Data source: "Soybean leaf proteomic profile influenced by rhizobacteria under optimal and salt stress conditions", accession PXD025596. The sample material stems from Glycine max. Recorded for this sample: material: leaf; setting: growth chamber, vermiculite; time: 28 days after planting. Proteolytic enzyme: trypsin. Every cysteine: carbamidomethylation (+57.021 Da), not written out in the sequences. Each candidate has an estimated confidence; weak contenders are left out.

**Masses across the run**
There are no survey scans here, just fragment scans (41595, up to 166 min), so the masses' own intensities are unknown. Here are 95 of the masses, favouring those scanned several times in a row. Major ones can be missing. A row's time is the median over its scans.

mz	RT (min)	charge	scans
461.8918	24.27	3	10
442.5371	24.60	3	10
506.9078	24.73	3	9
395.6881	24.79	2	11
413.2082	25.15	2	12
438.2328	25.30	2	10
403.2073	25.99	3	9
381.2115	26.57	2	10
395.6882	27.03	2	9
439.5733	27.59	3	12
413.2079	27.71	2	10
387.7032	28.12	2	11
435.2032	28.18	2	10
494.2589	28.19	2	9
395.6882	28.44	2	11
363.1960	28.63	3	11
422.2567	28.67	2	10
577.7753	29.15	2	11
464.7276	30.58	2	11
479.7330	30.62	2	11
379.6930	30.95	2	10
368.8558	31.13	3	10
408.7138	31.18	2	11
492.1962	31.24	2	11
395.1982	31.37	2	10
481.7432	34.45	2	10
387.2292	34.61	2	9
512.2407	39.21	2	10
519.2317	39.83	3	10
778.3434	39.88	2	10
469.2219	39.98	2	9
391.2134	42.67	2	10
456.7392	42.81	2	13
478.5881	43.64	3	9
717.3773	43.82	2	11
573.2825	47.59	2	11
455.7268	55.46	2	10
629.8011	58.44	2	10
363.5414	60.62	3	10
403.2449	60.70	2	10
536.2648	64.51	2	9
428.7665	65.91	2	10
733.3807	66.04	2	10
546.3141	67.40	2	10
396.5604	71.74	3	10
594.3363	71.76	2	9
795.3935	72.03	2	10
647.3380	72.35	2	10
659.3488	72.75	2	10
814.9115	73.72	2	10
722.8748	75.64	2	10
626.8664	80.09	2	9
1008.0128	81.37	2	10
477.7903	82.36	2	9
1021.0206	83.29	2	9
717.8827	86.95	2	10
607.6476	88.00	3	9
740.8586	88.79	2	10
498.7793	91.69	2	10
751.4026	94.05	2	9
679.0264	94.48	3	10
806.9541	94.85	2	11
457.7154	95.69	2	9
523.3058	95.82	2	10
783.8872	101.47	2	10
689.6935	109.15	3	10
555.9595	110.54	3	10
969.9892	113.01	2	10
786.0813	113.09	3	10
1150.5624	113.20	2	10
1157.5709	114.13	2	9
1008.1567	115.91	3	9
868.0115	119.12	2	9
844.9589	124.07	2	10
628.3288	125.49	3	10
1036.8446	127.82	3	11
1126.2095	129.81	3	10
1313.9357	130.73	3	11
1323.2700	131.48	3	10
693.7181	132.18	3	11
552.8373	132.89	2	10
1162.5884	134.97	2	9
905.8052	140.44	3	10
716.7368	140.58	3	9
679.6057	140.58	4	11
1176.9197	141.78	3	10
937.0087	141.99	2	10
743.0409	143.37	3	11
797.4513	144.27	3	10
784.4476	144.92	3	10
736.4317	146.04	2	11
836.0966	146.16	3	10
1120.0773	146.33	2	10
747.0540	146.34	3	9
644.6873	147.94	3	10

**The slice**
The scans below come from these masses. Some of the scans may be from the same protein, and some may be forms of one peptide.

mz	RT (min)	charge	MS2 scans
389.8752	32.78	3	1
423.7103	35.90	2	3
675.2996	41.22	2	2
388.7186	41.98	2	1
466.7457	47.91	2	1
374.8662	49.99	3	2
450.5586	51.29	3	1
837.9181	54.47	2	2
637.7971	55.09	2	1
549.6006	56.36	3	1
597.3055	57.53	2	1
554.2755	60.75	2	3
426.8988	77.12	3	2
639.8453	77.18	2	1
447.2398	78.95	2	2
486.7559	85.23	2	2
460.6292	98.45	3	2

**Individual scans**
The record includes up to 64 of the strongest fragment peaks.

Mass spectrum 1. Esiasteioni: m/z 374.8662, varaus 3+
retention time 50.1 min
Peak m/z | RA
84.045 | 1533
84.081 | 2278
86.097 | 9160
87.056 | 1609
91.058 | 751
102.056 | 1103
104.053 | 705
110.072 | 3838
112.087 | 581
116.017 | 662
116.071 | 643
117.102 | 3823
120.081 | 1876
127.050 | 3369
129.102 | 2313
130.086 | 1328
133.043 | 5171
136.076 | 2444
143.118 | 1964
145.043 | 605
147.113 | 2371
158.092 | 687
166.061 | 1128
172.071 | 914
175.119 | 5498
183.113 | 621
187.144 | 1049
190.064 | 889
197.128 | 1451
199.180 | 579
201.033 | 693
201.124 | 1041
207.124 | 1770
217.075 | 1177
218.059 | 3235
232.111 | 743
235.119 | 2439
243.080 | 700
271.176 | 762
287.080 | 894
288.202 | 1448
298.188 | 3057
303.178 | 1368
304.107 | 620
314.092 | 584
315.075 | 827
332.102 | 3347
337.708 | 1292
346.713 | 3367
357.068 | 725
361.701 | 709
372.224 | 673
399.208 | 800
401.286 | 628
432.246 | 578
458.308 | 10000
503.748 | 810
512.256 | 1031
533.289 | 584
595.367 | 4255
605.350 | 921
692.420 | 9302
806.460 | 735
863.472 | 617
Proposed sequence: VCGNPHGLIR (99%)
Source protein: 40S ribosomal protein S29 (GLYMA_10G258500, A0A0R0I6D2)
Peak labels: 86.097 (imm. L/I), 87.056 (imm. N), 110.072 (imm. H), 112.087 (imm. R-NH3), 133.043 (imm. C(cam)), 158.092 (y1-NH3), 172.071 (internal GN), 175.119 (y1), 190.064 (internal CG-CO), 207.124 (internal PH-CO), 218.059 (internal CG), 232.111 (a2), 235.119 (internal PH), 271.176 (y2-NH3), 288.202 (y2), 298.188 (y5++), 332.102 (internal CGN), 346.713 (y6++), 401.286 (y3), 432.246 (y8++), 458.308 (y4), 503.748 (y9-NH3++), 512.256 (y9++), 595.367 (y5), 692.420 (y6), 806.460 (y7)

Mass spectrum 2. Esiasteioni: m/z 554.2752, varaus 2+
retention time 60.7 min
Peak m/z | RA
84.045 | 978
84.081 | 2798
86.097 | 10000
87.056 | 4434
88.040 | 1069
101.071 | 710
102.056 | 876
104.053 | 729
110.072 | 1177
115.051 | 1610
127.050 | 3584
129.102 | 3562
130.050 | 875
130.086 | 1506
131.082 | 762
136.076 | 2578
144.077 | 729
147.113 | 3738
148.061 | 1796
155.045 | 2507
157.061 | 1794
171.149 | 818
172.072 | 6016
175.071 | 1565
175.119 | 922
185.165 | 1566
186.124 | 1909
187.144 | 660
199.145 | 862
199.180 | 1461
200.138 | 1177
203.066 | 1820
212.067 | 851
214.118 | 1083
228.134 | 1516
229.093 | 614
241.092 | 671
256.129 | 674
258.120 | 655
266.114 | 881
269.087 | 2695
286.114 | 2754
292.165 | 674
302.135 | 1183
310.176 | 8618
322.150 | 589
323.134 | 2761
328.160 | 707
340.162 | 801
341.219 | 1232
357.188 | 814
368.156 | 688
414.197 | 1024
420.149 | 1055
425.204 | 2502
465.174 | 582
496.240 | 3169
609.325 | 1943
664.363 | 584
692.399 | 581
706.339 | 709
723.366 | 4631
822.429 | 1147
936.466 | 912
Proposed sequence: GNNVNLADYK (99%)
Source protein: Glutathione peroxidase (LOC100306570, C6SZX7)
Peak labels: 84.081 (imm. K-NH3), 86.097 (imm. L/I), 87.056 (imm. N), 88.040 (imm. D), 129.102 (y1-H2O), 130.086 (y1-NH3), 136.076 (imm. Y), 144.077 (a2), 147.113 (y1), 155.045 (b2-NH3), 172.072 (b2), 186.124 (internal NV-CO), 200.138 (internal NL-CO), 214.118 (internal NV), 228.134 (internal NL), 229.093 (internal NN), 258.120 (a3), 269.087 (b3-NH3), 286.114 (b3), 292.165 (y2-H2O), 310.176 (y2), 328.160 (internal NNV), 368.156 (b4-NH3), 414.197 (internal NLAD), 425.204 (y3), 496.240 (y4), 609.325 (y5), 706.339 (y6-NH3), 723.366 (y6), 822.429 (y7)

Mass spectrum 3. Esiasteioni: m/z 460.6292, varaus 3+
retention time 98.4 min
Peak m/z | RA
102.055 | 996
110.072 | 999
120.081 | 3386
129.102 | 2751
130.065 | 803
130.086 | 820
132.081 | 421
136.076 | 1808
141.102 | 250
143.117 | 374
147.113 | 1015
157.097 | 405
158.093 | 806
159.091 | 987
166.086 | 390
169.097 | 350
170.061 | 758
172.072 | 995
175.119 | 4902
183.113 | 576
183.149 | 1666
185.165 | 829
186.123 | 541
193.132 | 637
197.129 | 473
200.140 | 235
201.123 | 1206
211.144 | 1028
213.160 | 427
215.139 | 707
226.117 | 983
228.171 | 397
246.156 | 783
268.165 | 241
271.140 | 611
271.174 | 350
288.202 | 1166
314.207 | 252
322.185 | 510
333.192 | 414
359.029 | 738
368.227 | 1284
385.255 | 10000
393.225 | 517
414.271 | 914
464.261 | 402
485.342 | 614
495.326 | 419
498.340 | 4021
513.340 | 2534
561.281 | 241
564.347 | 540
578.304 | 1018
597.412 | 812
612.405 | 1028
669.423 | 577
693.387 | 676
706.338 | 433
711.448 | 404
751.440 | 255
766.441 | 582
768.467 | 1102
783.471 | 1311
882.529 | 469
Proposed sequence: KATLVVGNVLPLR (65%); or KATLVVGNVLPIR (30%)
Source protein: Ribosomal protein L2 (LOC100802137, I1MN72)
Peak labels, taking the likeliest candidate: 129.102 (internal VG-CO), 157.097 (internal VG), 158.093 (y1-NH3), 172.072 (internal GN), 175.119 (y1), 183.113 (b2-NH3), 183.149 (internal LP-CO), 185.165 (internal LV-CO), 193.132 (y3++), 197.129 (internal TL-H2O), 200.140 (b2), 211.144 (internal LP), 213.160 (internal LV), 215.139 (internal TL), 271.140 (internal VGN), 271.174 (y2-NH3), 288.202 (y2), 314.207 (internal TLV), 368.227 (y3-NH3), 385.255 (y3), 414.271 (b4), 485.342 (a5), 495.326 (b5-H2O), 498.340 (y4), 513.340 (b5), 597.412 (y5), 612.405 (b6), 669.423 (b7), 711.448 (y6), 751.440 (y7-NH3), 766.441 (b8-NH3), 768.467 (y7), 783.471 (b8), 882.529 (b9)

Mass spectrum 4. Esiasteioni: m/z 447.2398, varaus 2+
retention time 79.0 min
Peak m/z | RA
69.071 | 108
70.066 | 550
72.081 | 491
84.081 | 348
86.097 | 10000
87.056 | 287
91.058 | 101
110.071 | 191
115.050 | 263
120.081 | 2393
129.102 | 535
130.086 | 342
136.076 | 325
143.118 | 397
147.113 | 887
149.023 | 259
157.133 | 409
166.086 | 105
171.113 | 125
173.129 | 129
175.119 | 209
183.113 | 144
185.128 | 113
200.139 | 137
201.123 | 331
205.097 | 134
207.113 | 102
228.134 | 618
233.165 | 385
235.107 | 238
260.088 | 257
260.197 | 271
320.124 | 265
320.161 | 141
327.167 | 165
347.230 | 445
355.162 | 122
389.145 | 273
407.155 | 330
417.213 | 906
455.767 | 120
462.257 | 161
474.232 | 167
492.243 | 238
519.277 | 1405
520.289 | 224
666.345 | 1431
Proposed sequence: GGLFGDSIK (99%)
Source protein: Glutathione peroxidase (LOC100306570, C6SZX7)
Peak labels: 84.081 (imm. K-NH3), 86.097 (imm. L/I), 87.056 (a2), 115.050 (b2), 120.081 (imm. F), 129.102 (y1-H2O), 130.086 (y1-NH3), 143.118 (internal GL-CO), 147.113 (y1), 171.113 (internal GL), 173.129 (internal SI-CO), 183.113 (internal SI-H2O), 200.139 (a3), 201.123 (internal SI), 205.097 (internal FG), 228.134 (b3), 260.088 (internal GDS), 260.197 (y2), 320.124 (internal FGD), 347.230 (y3), 407.155 (internal FGDS), 462.257 (y4), 519.277 (y5), 666.345 (y6)

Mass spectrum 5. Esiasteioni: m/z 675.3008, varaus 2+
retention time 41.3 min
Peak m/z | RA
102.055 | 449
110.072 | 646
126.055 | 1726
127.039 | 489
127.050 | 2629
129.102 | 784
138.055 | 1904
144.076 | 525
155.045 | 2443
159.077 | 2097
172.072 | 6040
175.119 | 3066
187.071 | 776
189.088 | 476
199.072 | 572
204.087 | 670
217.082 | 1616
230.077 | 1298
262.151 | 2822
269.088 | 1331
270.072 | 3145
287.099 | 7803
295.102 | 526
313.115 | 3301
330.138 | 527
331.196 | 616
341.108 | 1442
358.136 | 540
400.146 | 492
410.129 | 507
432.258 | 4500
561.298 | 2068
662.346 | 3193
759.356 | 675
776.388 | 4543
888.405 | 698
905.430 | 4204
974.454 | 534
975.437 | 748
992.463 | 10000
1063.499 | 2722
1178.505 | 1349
Proposed sequence: GNDASENTEGLSR (99%)
Source protein: Glucosidase 2 subunit beta (LOC100811132, K7N0Y5)
Peak labels: 102.055 (imm. E), 144.076 (a2), 155.045 (b2-NH3), 159.077 (internal AS), 172.072 (b2), 175.119 (y1), 187.071 (internal DA), 189.088 (internal SE-CO), 199.072 (internal SE-H2O), 217.082 (internal SE), 230.077 (internal ND), 262.151 (y2), 269.088 (b3-H2O), 270.072 (b3-NH3), 287.099 (b3), 330.138 (a4), 341.108 (b4-NH3), 358.136 (b4), 432.258 (y4), 561.298 (y5), 662.346 (y6), 759.356 (y7-NH3), 776.388 (y7), 888.405 (y8-NH3), 905.430 (y8), 974.454 (y9-H2O), 975.437 (y9-NH3), 992.463 (y9), 1063.499 (y10)

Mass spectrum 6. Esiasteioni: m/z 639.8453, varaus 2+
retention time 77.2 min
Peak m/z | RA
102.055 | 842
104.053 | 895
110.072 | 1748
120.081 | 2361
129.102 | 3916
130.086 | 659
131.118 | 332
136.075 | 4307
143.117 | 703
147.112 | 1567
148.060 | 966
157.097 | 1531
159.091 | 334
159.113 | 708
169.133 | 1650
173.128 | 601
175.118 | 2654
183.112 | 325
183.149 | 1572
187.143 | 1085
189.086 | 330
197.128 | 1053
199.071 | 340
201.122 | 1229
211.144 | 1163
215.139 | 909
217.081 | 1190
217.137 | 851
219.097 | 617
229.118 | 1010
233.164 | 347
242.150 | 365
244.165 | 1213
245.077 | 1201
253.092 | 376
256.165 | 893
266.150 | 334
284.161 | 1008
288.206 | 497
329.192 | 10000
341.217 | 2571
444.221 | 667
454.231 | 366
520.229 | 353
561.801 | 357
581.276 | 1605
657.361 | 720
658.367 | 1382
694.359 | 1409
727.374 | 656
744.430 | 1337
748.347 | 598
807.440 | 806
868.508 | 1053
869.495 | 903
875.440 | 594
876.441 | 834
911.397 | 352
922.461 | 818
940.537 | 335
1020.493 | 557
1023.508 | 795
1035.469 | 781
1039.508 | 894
Proposed sequence: GVVTDIIHDPGR (99%)
Source protein: a variant or close relative of Ribosomal protein L2 (LOC100802137, I1MN72)
Peak labels: 110.072 (imm. H), 129.102 (a2), 157.097 (b2), 175.118 (y1), 256.165 (b3), 329.192 (y3), 444.221 (y4), 454.231 (b5-H2O), 561.801 (y10++), 581.276 (y5), 694.359 (y6), 807.440 (y7), 922.461 (y8), 1023.508 (y9)

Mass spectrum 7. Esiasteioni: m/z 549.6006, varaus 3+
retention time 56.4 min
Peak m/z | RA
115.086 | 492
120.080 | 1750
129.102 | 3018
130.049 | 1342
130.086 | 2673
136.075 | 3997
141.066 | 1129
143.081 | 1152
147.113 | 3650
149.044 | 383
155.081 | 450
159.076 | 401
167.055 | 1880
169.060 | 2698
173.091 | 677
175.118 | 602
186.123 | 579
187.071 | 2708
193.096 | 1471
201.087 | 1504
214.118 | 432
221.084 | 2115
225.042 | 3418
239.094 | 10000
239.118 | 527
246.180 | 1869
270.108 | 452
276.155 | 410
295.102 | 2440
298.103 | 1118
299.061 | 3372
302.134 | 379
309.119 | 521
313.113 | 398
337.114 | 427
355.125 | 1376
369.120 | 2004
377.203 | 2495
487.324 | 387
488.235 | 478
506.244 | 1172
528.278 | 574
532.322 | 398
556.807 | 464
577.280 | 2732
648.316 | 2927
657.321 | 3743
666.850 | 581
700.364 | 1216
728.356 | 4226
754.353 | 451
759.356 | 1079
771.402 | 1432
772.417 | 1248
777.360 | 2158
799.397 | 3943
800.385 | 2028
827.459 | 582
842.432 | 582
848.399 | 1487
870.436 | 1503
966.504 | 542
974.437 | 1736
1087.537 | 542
Proposed sequence: LREEEAAAEAAETEK (99%)
Source protein: Large ribosomal subunit protein uL29c (LOC100527233, I1KT08)
Peak labels: 129.102 (y1-H2O), 130.086 (y1-NH3), 147.113 (y1), 214.118 (internal AAA), 276.155 (y2), 302.134 (internal AET), 377.203 (y3), 488.235 (y4-H2O), 506.244 (y4), 528.278 (b4), 577.280 (y5), 648.316 (y6), 657.321 (b5), 700.364 (a6), 728.356 (b6), 759.356 (y7-H2O), 771.402 (a7), 777.360 (y7), 799.397 (b7), 842.432 (a8), 848.399 (y8), 870.436 (b8)

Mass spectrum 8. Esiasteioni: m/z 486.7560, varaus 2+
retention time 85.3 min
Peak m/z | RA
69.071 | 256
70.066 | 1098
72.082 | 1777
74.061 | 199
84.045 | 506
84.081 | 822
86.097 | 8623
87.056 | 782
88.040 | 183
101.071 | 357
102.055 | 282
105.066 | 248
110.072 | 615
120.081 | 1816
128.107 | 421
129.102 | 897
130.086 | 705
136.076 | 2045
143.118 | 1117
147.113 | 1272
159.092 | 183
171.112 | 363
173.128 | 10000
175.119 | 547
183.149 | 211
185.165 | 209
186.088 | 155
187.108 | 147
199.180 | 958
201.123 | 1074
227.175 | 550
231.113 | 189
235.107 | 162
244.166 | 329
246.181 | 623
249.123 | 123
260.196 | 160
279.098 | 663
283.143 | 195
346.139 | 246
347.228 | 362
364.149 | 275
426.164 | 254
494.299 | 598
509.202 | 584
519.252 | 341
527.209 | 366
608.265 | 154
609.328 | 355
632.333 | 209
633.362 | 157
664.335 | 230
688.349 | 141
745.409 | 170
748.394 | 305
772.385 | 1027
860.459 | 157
Proposed sequence: SIYDFTVK (99%)
Source protein: a variant or close relative of Glutathione peroxidase (LOC100306570, C6SZX7)
Peak labels: 72.082 (imm. V), 74.061 (imm. T), 84.081 (imm. K-NH3), 86.097 (imm. L/I), 88.040 (imm. D), 120.081 (imm. F), 129.102 (y1-H2O), 130.086 (y1-NH3), 136.076 (imm. Y), 147.113 (y1), 173.128 (a2), 201.123 (b2), 231.113 (internal FT-H2O), 246.181 (y2), 249.123 (internal FT), 279.098 (internal YD), 346.139 (internal DFT-H2O), 347.228 (y3), 364.149 (internal DFT), 426.164 (internal YDF), 494.299 (y4), 527.209 (internal YDFT), 608.265 (b5-H2O), 609.328 (y5), 772.385 (y6)

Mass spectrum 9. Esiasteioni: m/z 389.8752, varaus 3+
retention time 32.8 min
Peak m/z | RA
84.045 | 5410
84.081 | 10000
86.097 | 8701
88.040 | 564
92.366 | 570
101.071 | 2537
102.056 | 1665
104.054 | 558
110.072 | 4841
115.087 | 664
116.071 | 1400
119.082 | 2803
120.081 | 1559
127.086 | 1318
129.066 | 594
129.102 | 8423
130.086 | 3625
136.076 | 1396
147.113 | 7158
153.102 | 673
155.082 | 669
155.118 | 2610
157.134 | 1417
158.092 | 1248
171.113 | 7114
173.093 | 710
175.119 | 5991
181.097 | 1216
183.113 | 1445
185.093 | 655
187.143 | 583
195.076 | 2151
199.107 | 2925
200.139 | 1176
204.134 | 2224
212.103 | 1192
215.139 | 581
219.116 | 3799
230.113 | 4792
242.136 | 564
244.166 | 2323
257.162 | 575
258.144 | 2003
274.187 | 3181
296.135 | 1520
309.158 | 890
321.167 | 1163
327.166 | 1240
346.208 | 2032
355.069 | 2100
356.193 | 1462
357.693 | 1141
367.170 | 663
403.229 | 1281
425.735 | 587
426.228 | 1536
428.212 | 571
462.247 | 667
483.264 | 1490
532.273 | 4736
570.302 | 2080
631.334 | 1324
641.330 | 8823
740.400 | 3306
Proposed sequence: TPTQVASHAQK (99%)
Source protein: MYB transcription factor MYB52 (MYB52, Q0PJL8)
Peak labels: 84.045 (imm. Q-NH3), 84.081 (imm. K-NH3), 101.071 (imm. Q), 110.072 (imm. H), 129.102 (y1-H2O), 130.086 (y1-NH3), 147.113 (y1), 171.113 (a2), 181.097 (b2-H2O), 199.107 (b2), 242.136 (y4++), 257.162 (y2-H2O), 258.144 (y2-NH3), 296.135 (internal ASH), 321.167 (y6++), 327.166 (internal PTQ), 346.208 (y3), 356.193 (y10+++), 367.170 (internal ASHA), 425.735 (y8-H2O++), 426.228 (y8-NH3++), 428.212 (b4), 483.264 (y4), 570.302 (y5), 641.330 (y6), 740.400 (y7)

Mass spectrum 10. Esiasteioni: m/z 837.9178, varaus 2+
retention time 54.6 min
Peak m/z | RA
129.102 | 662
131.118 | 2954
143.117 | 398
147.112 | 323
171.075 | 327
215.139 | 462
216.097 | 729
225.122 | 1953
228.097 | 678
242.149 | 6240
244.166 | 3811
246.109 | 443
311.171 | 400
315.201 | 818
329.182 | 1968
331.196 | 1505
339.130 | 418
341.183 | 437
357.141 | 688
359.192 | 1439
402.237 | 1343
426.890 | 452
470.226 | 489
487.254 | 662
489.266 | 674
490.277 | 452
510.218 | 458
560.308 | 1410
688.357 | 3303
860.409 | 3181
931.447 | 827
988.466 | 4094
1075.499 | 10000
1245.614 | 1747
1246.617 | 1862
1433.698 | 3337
Proposed sequence: LQSTGISGAGDGAASSAPK (99%)
Source protein: Translation machinery-associated protein 22 (LOC100306708, I1MH79)
Peak labels: 129.102 (y1-H2O), 147.112 (y1), 216.097 (internal QS), 225.122 (b2-NH3), 228.097 (internal STG-H2O), 242.149 (b2), 244.166 (y2), 246.109 (internal STG), 311.171 (b3-H2O), 315.201 (y3), 329.182 (b3), 359.192 (internal STGI), 402.237 (y4), 470.226 (b5-NH3), 487.254 (b5), 489.266 (y5), 560.308 (y6), 688.357 (y8), 860.409 (y10), 931.447 (y11), 988.466 (y12), 1075.499 (y13), 1245.614 (y15), 1246.617 (y15 iso1), 1433.698 (y17)

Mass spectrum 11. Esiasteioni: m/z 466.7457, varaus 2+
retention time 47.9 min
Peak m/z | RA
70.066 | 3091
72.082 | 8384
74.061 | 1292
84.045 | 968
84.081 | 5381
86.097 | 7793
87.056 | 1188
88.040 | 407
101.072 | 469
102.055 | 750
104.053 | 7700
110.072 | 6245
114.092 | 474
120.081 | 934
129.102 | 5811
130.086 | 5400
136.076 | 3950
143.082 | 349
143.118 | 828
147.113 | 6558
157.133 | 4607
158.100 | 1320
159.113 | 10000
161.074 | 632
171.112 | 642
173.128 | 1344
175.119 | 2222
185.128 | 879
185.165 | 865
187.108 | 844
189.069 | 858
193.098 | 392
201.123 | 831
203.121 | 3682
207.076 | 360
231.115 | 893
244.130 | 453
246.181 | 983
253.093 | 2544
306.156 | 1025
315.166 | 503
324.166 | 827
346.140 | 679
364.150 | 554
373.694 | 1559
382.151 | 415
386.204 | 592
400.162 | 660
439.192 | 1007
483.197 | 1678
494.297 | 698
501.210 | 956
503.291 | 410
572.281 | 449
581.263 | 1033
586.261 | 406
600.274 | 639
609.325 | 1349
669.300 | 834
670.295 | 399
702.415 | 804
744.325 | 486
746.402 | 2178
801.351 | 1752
Proposed sequence: SVHDFTVK (99%)
Source protein: Glutathione peroxidase (LOC100306570, C6SZX7)
Peak labels: 72.082 (imm. V), 74.061 (imm. T), 84.081 (imm. K-NH3), 88.040 (imm. D), 110.072 (imm. H), 120.081 (imm. F), 129.102 (y1-H2O), 130.086 (y1-NH3), 147.113 (y1), 159.113 (a2), 187.108 (b2), 246.181 (y2), 306.156 (b3-H2O), 324.166 (b3), 346.140 (internal DFT-H2O), 364.150 (internal DFT), 373.694 (y6++), 400.162 (internal HDF), 439.192 (b4), 494.297 (y4), 501.210 (internal HDFT), 586.261 (b5), 609.325 (y5), 669.300 (b6-H2O)

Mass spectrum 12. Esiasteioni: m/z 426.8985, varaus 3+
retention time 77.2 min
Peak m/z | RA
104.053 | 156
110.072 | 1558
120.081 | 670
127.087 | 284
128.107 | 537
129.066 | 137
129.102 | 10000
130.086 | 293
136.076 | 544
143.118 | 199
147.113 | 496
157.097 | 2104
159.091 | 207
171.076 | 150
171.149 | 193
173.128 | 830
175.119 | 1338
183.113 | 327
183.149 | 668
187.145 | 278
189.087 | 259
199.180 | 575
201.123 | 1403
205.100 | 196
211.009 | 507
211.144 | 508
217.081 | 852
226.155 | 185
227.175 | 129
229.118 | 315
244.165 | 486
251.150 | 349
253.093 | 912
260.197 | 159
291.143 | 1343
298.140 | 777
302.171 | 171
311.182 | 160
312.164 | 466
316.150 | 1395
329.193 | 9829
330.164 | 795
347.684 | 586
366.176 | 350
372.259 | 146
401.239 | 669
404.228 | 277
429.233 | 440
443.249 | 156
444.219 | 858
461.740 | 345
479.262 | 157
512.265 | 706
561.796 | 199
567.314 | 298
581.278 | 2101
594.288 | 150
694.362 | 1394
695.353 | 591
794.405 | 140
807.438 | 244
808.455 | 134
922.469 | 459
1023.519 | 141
Same neutral mass as scan 6, at another charge and at about the same time. Recurring here: scan 6's y3, y4, y5, y6, y7, y8, y9 and y10++.
Proposed sequence: GVVTDIIHDPGR (99%)
Source protein: a variant or close relative of Ribosomal protein L2 (LOC100802137, I1MN72)
Peak labels: 110.072 (imm. H), 129.102 (a2), 157.097 (b2), 173.128 (internal VT-CO), 175.119 (y1), 183.113 (internal VT-H2O), 189.087 (internal TD-CO), 199.180 (internal II-CO), 201.123 (internal VT), 217.081 (internal TD), 227.175 (internal II), 229.118 (internal DI), 251.150 (internal IH), 253.093 (internal HD), 291.143 (y5++), 298.140 (internal VTD-H2O), 311.182 (y3-H2O), 312.164 (y3-NH3), 316.150 (internal VTD), 329.193 (y3), 330.164 (internal TDI), 347.684 (y6++), 366.176 (internal IHD), 404.228 (y7++), 429.233 (internal VTDI), 443.249 (internal TDII), 444.219 (y4), 461.740 (y8++), 479.262 (internal DIIH), 512.265 (y9++), 561.796 (y10++), 567.314 (b6-H2O), 581.278 (y5), 694.362 (y6), 807.438 (y7), 922.469 (y8), 1023.519 (y9)

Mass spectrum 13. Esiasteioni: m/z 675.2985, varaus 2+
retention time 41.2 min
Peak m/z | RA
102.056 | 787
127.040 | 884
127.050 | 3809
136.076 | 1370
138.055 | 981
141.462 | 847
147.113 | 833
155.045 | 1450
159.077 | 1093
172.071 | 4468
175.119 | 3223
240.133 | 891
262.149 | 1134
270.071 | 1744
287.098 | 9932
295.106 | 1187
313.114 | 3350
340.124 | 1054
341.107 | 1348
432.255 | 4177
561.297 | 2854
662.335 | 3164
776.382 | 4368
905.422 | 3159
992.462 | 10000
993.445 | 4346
The same precursor as scan 5 and at about the same time. The peaks in common include that scan's y1, y2, y4, y5, y6, y7, y8 and y9.
Proposed sequence: GNDASENTEGLSR (99%)
Source protein: Glucosidase 2 subunit beta (LOC100811132, K7N0Y5)
Peak labels: 102.056 (imm. E), 155.045 (b2-NH3), 159.077 (internal AS), 172.071 (b2), 175.119 (y1), 262.149 (y2), 270.071 (b3-NH3), 287.098 (b3), 340.124 (b4-H2O), 341.107 (b4-NH3), 432.255 (y4), 561.297 (y5), 662.335 (y6), 776.382 (y7), 905.422 (y8), 992.462 (y9)

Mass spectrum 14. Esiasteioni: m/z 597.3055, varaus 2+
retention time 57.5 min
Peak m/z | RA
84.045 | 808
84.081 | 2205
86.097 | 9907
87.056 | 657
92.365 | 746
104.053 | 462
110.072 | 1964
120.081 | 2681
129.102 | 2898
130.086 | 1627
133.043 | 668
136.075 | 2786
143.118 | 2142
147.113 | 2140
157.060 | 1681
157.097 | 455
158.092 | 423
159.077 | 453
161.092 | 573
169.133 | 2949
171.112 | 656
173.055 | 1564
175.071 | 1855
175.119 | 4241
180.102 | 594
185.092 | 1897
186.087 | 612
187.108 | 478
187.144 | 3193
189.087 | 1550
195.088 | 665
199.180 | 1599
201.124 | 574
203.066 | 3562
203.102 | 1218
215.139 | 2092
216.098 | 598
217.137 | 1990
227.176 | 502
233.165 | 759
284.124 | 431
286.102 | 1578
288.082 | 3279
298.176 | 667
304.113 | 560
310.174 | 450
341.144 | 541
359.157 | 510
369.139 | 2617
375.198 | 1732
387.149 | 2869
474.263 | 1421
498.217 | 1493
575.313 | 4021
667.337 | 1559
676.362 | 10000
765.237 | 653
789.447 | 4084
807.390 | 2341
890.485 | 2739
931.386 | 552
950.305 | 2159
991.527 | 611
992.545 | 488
Proposed sequence: SDTTLTTVAER (99%)
Source protein: Aminotransferase class I/classII large domain-containing protein (LOC100791933, I1JBI5)
Peak labels: 84.045 (imm. E-H2O), 86.097 (imm. L/I), 143.118 (internal VA-CO), 158.092 (y1-NH3), 171.112 (internal VA), 175.071 (a2), 175.119 (y1), 185.092 (internal TT-H2O), 187.144 (internal TL-CO), 201.124 (internal TV), 203.066 (b2), 203.102 (internal TT), 215.139 (internal TL), 286.102 (b3-H2O), 304.113 (b3), 375.198 (y3), 387.149 (b4-H2O), 474.263 (y4), 575.313 (y5), 676.362 (y6), 789.447 (y7), 890.485 (y8), 991.527 (y9)

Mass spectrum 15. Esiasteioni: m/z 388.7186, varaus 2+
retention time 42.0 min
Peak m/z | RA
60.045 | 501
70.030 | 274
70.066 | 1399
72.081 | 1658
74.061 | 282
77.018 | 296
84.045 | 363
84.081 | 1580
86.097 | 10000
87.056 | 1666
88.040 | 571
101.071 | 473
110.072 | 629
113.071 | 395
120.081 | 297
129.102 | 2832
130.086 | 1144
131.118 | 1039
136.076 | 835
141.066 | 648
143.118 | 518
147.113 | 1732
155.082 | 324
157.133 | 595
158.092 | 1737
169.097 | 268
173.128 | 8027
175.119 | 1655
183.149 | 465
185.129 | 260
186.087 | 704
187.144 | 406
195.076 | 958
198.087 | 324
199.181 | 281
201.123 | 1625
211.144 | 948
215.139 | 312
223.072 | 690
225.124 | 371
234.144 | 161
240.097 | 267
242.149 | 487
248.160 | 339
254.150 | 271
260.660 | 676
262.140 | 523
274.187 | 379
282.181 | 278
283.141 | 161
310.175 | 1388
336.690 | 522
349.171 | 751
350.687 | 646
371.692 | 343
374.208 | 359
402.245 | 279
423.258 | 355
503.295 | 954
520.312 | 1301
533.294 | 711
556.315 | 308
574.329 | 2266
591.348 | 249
Proposed sequence: NAAPLYK (98%)
Source protein: Glutathione peroxidase (LOC100306570, C6SZX7)
Peak labels: 70.066 (imm. P), 84.081 (imm. K-NH3), 86.097 (imm. L/I), 87.056 (a1), 129.102 (y1-H2O), 130.086 (y1-NH3), 136.076 (imm. Y), 147.113 (y1), 158.092 (a2), 169.097 (internal AP), 183.149 (internal PL-CO), 186.087 (b2), 211.144 (internal PL), 240.097 (b3-NH3), 260.660 (y4++), 282.181 (internal APL), 310.175 (y2), 374.208 (internal PLY), 423.258 (y3), 520.312 (y4), 591.348 (y5)

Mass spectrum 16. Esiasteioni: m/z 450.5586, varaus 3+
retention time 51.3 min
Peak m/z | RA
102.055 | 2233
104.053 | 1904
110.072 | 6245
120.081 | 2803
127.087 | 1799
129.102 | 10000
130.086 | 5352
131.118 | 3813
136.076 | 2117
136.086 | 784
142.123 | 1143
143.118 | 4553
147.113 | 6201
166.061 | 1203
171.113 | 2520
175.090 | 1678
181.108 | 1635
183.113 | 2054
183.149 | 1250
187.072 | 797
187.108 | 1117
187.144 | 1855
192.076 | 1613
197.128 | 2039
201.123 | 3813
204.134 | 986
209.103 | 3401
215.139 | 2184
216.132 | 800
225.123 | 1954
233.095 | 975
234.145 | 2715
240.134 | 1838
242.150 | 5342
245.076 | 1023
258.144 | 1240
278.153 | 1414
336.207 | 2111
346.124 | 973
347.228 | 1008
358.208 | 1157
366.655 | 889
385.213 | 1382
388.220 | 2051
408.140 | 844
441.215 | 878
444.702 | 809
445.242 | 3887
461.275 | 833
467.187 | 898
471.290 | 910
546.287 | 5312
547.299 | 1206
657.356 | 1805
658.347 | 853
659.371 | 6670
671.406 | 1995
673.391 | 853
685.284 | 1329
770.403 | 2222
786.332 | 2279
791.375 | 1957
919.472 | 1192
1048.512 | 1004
Proposed sequence: VAMEKDEAELSK (99%)
Source protein: Glucosidase 2 subunit beta (LOC100811132, K7N0Y5)
Peak labels: 102.055 (imm. E), 104.053 (imm. M), 129.102 (y1-H2O), 130.086 (y1-NH3), 143.118 (a2), 147.113 (y1), 171.113 (b2), 216.132 (y2-H2O), 234.145 (y2), 347.228 (y3), 786.332 (b7-NH3), 791.375 (y7), 919.472 (y8), 1048.512 (y9)

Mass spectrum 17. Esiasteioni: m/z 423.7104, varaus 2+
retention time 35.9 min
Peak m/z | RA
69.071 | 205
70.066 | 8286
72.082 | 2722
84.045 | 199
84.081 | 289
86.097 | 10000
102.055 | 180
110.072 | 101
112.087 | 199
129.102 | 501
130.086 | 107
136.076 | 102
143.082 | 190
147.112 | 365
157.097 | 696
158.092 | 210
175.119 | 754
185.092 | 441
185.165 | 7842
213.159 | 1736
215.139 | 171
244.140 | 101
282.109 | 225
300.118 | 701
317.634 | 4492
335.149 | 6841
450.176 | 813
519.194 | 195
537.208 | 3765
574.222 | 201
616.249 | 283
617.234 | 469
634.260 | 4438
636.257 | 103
Proposed sequence: IVPSDCR (99%)
Source protein: Ribosomal protein L2 (LOC100802137, I1MN72)
Peak labels: 70.066 (imm. P), 72.082 (imm. V), 86.097 (imm. L/I), 112.087 (imm. R-NH3), 157.097 (internal PS-CO), 158.092 (y1-NH3), 175.119 (y1), 185.092 (internal PS), 185.165 (a2), 213.159 (b2), 282.109 (internal PSD-H2O), 300.118 (internal PSD), 317.634 (y5++), 335.149 (y2), 450.176 (y3), 519.194 (y4-H2O), 537.208 (y4), 616.249 (y5-H2O), 617.234 (y5-NH3), 634.260 (y5)

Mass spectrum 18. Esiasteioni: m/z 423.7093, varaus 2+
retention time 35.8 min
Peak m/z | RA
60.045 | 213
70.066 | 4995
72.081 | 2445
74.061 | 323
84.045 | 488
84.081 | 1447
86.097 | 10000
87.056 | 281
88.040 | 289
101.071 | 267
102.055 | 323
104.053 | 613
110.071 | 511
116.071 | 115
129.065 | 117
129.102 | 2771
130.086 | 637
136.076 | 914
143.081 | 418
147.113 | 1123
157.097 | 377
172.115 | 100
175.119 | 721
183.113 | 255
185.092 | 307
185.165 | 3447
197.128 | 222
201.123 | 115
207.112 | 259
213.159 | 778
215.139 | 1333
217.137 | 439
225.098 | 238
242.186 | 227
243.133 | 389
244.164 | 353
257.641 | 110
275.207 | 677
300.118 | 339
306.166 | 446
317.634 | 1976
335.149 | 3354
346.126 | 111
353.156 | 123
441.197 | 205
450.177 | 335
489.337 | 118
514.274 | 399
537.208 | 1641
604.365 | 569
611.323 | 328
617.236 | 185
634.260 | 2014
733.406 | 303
The same precursor as scan 17 and at about the same time. The peaks in common include scan 17's b2, y1, y2, y3, y4, y5 and y5++.
Proposed sequence: IVPSDCR (98%)
Source protein: Ribosomal protein L2 (LOC100802137, I1MN72)
Peak labels: 60.045 (imm. S), 70.066 (imm. P), 72.081 (imm. V), 86.097 (imm. L/I), 88.040 (imm. D), 157.097 (internal PS-CO), 175.119 (y1), 185.092 (internal PS), 185.165 (a2), 197.128 (internal VP), 213.159 (b2), 300.118 (internal PSD), 317.634 (y5++), 335.149 (y2), 450.177 (y3), 537.208 (y4), 617.236 (y5-NH3), 634.260 (y5)

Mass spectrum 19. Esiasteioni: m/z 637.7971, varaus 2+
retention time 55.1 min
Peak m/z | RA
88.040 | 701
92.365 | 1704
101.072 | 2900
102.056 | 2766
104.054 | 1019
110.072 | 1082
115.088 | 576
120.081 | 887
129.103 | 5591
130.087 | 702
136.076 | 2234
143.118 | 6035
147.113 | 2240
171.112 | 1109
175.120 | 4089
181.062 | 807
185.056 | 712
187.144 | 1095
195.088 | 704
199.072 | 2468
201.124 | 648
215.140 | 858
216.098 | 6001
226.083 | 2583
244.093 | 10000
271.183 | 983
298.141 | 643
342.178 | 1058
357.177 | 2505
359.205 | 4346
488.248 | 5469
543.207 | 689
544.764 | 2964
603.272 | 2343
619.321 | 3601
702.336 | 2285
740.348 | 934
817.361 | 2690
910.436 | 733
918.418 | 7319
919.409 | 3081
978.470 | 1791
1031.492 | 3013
Proposed sequence: NEITDVDEPSR (99%)
Source protein: Glucosidase 2 subunit beta (LOC100811132, K7N0Y5)
Peak labels: 88.040 (imm. D), 102.056 (imm. E), 175.120 (y1), 187.144 (internal IT-CO), 215.140 (internal IT), 216.098 (a2), 226.083 (b2-H2O), 244.093 (b2), 342.178 (y3-NH3), 357.177 (b3), 359.205 (y3), 488.248 (y4), 603.272 (y5), 702.336 (y6), 817.361 (y7), 918.418 (y8), 1031.492 (y9)

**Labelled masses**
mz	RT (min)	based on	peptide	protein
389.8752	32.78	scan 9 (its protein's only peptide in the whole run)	TPTQVASHAQK	MYB52 (rests on one peptide)
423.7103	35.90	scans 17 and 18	IVPSDCR	Ribosomal protein L2 (I1MN72)
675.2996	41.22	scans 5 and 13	GNDASENTEGLSR	Glucosidase 2 subunit beta (K7N0Y5)
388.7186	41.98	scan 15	NAAPLYK	Glutathione peroxidase (C6SZX7)
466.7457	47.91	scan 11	SVHDFTVK	Glutathione peroxidase (C6SZX7)
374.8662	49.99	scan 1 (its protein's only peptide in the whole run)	VCGNPHGLIR	40S ribosomal protein S29 (A0A0R0I6D2) (rests on one peptide)
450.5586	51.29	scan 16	VAMEKDEAELSK	Glucosidase 2 subunit beta (K7N0Y5)
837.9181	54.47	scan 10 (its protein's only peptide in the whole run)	LQSTGISGAGDGAASSAPK	Translation machinery-associated protein 22 (I1MH79) (rests on one peptide)
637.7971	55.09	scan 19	NEITDVDEPSR	Glucosidase 2 subunit beta (K7N0Y5)
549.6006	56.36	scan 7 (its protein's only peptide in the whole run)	LREEEAAAEAAETEK	Large ribosomal subunit protein uL29c (I1KT08) (rests on one peptide)
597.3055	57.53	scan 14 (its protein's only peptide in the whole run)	SDTTLTTVAER	Aminotransferase class I/classII large domain-containing protein (I1JBI5) (rests on one peptide)
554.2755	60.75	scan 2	GNNVNLADYK	Glutathione peroxidase (C6SZX7)
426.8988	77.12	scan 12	GVVTDIIHDPGR	a variant or close relative of Ribosomal protein L2 (I1MN72)
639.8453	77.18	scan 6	GVVTDIIHDPGR	a variant or close relative of Ribosomal protein L2 (I1MN72)
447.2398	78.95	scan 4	GGLFGDSIK	Glutathione peroxidase (C6SZX7)
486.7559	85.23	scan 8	SIYDFTVK	a variant or close relative of Glutathione peroxidase (C6SZX7)
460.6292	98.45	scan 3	KATLVVGNVLPLR (I or L uncertain)	Ribosomal protein L2 (I1MN72)

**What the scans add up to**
- Scans 2, 4, 8, 11 and 15: 5 peptides of Glutathione peroxidase (LOC100306570, C6SZX7) or of its close relatives.
- Scans 3, 6, 12, 17 and 18: 3 peptides of Ribosomal protein L2 (LOC100802137, I1MN72) or of its close relatives.
- Scans 5, 13, 16 and 19: 3 peptides of Glucosidase 2 subunit beta (LOC100811132, K7N0Y5). These scans cover residues 161-172, 334-346 and 588-598 of its 637 residues.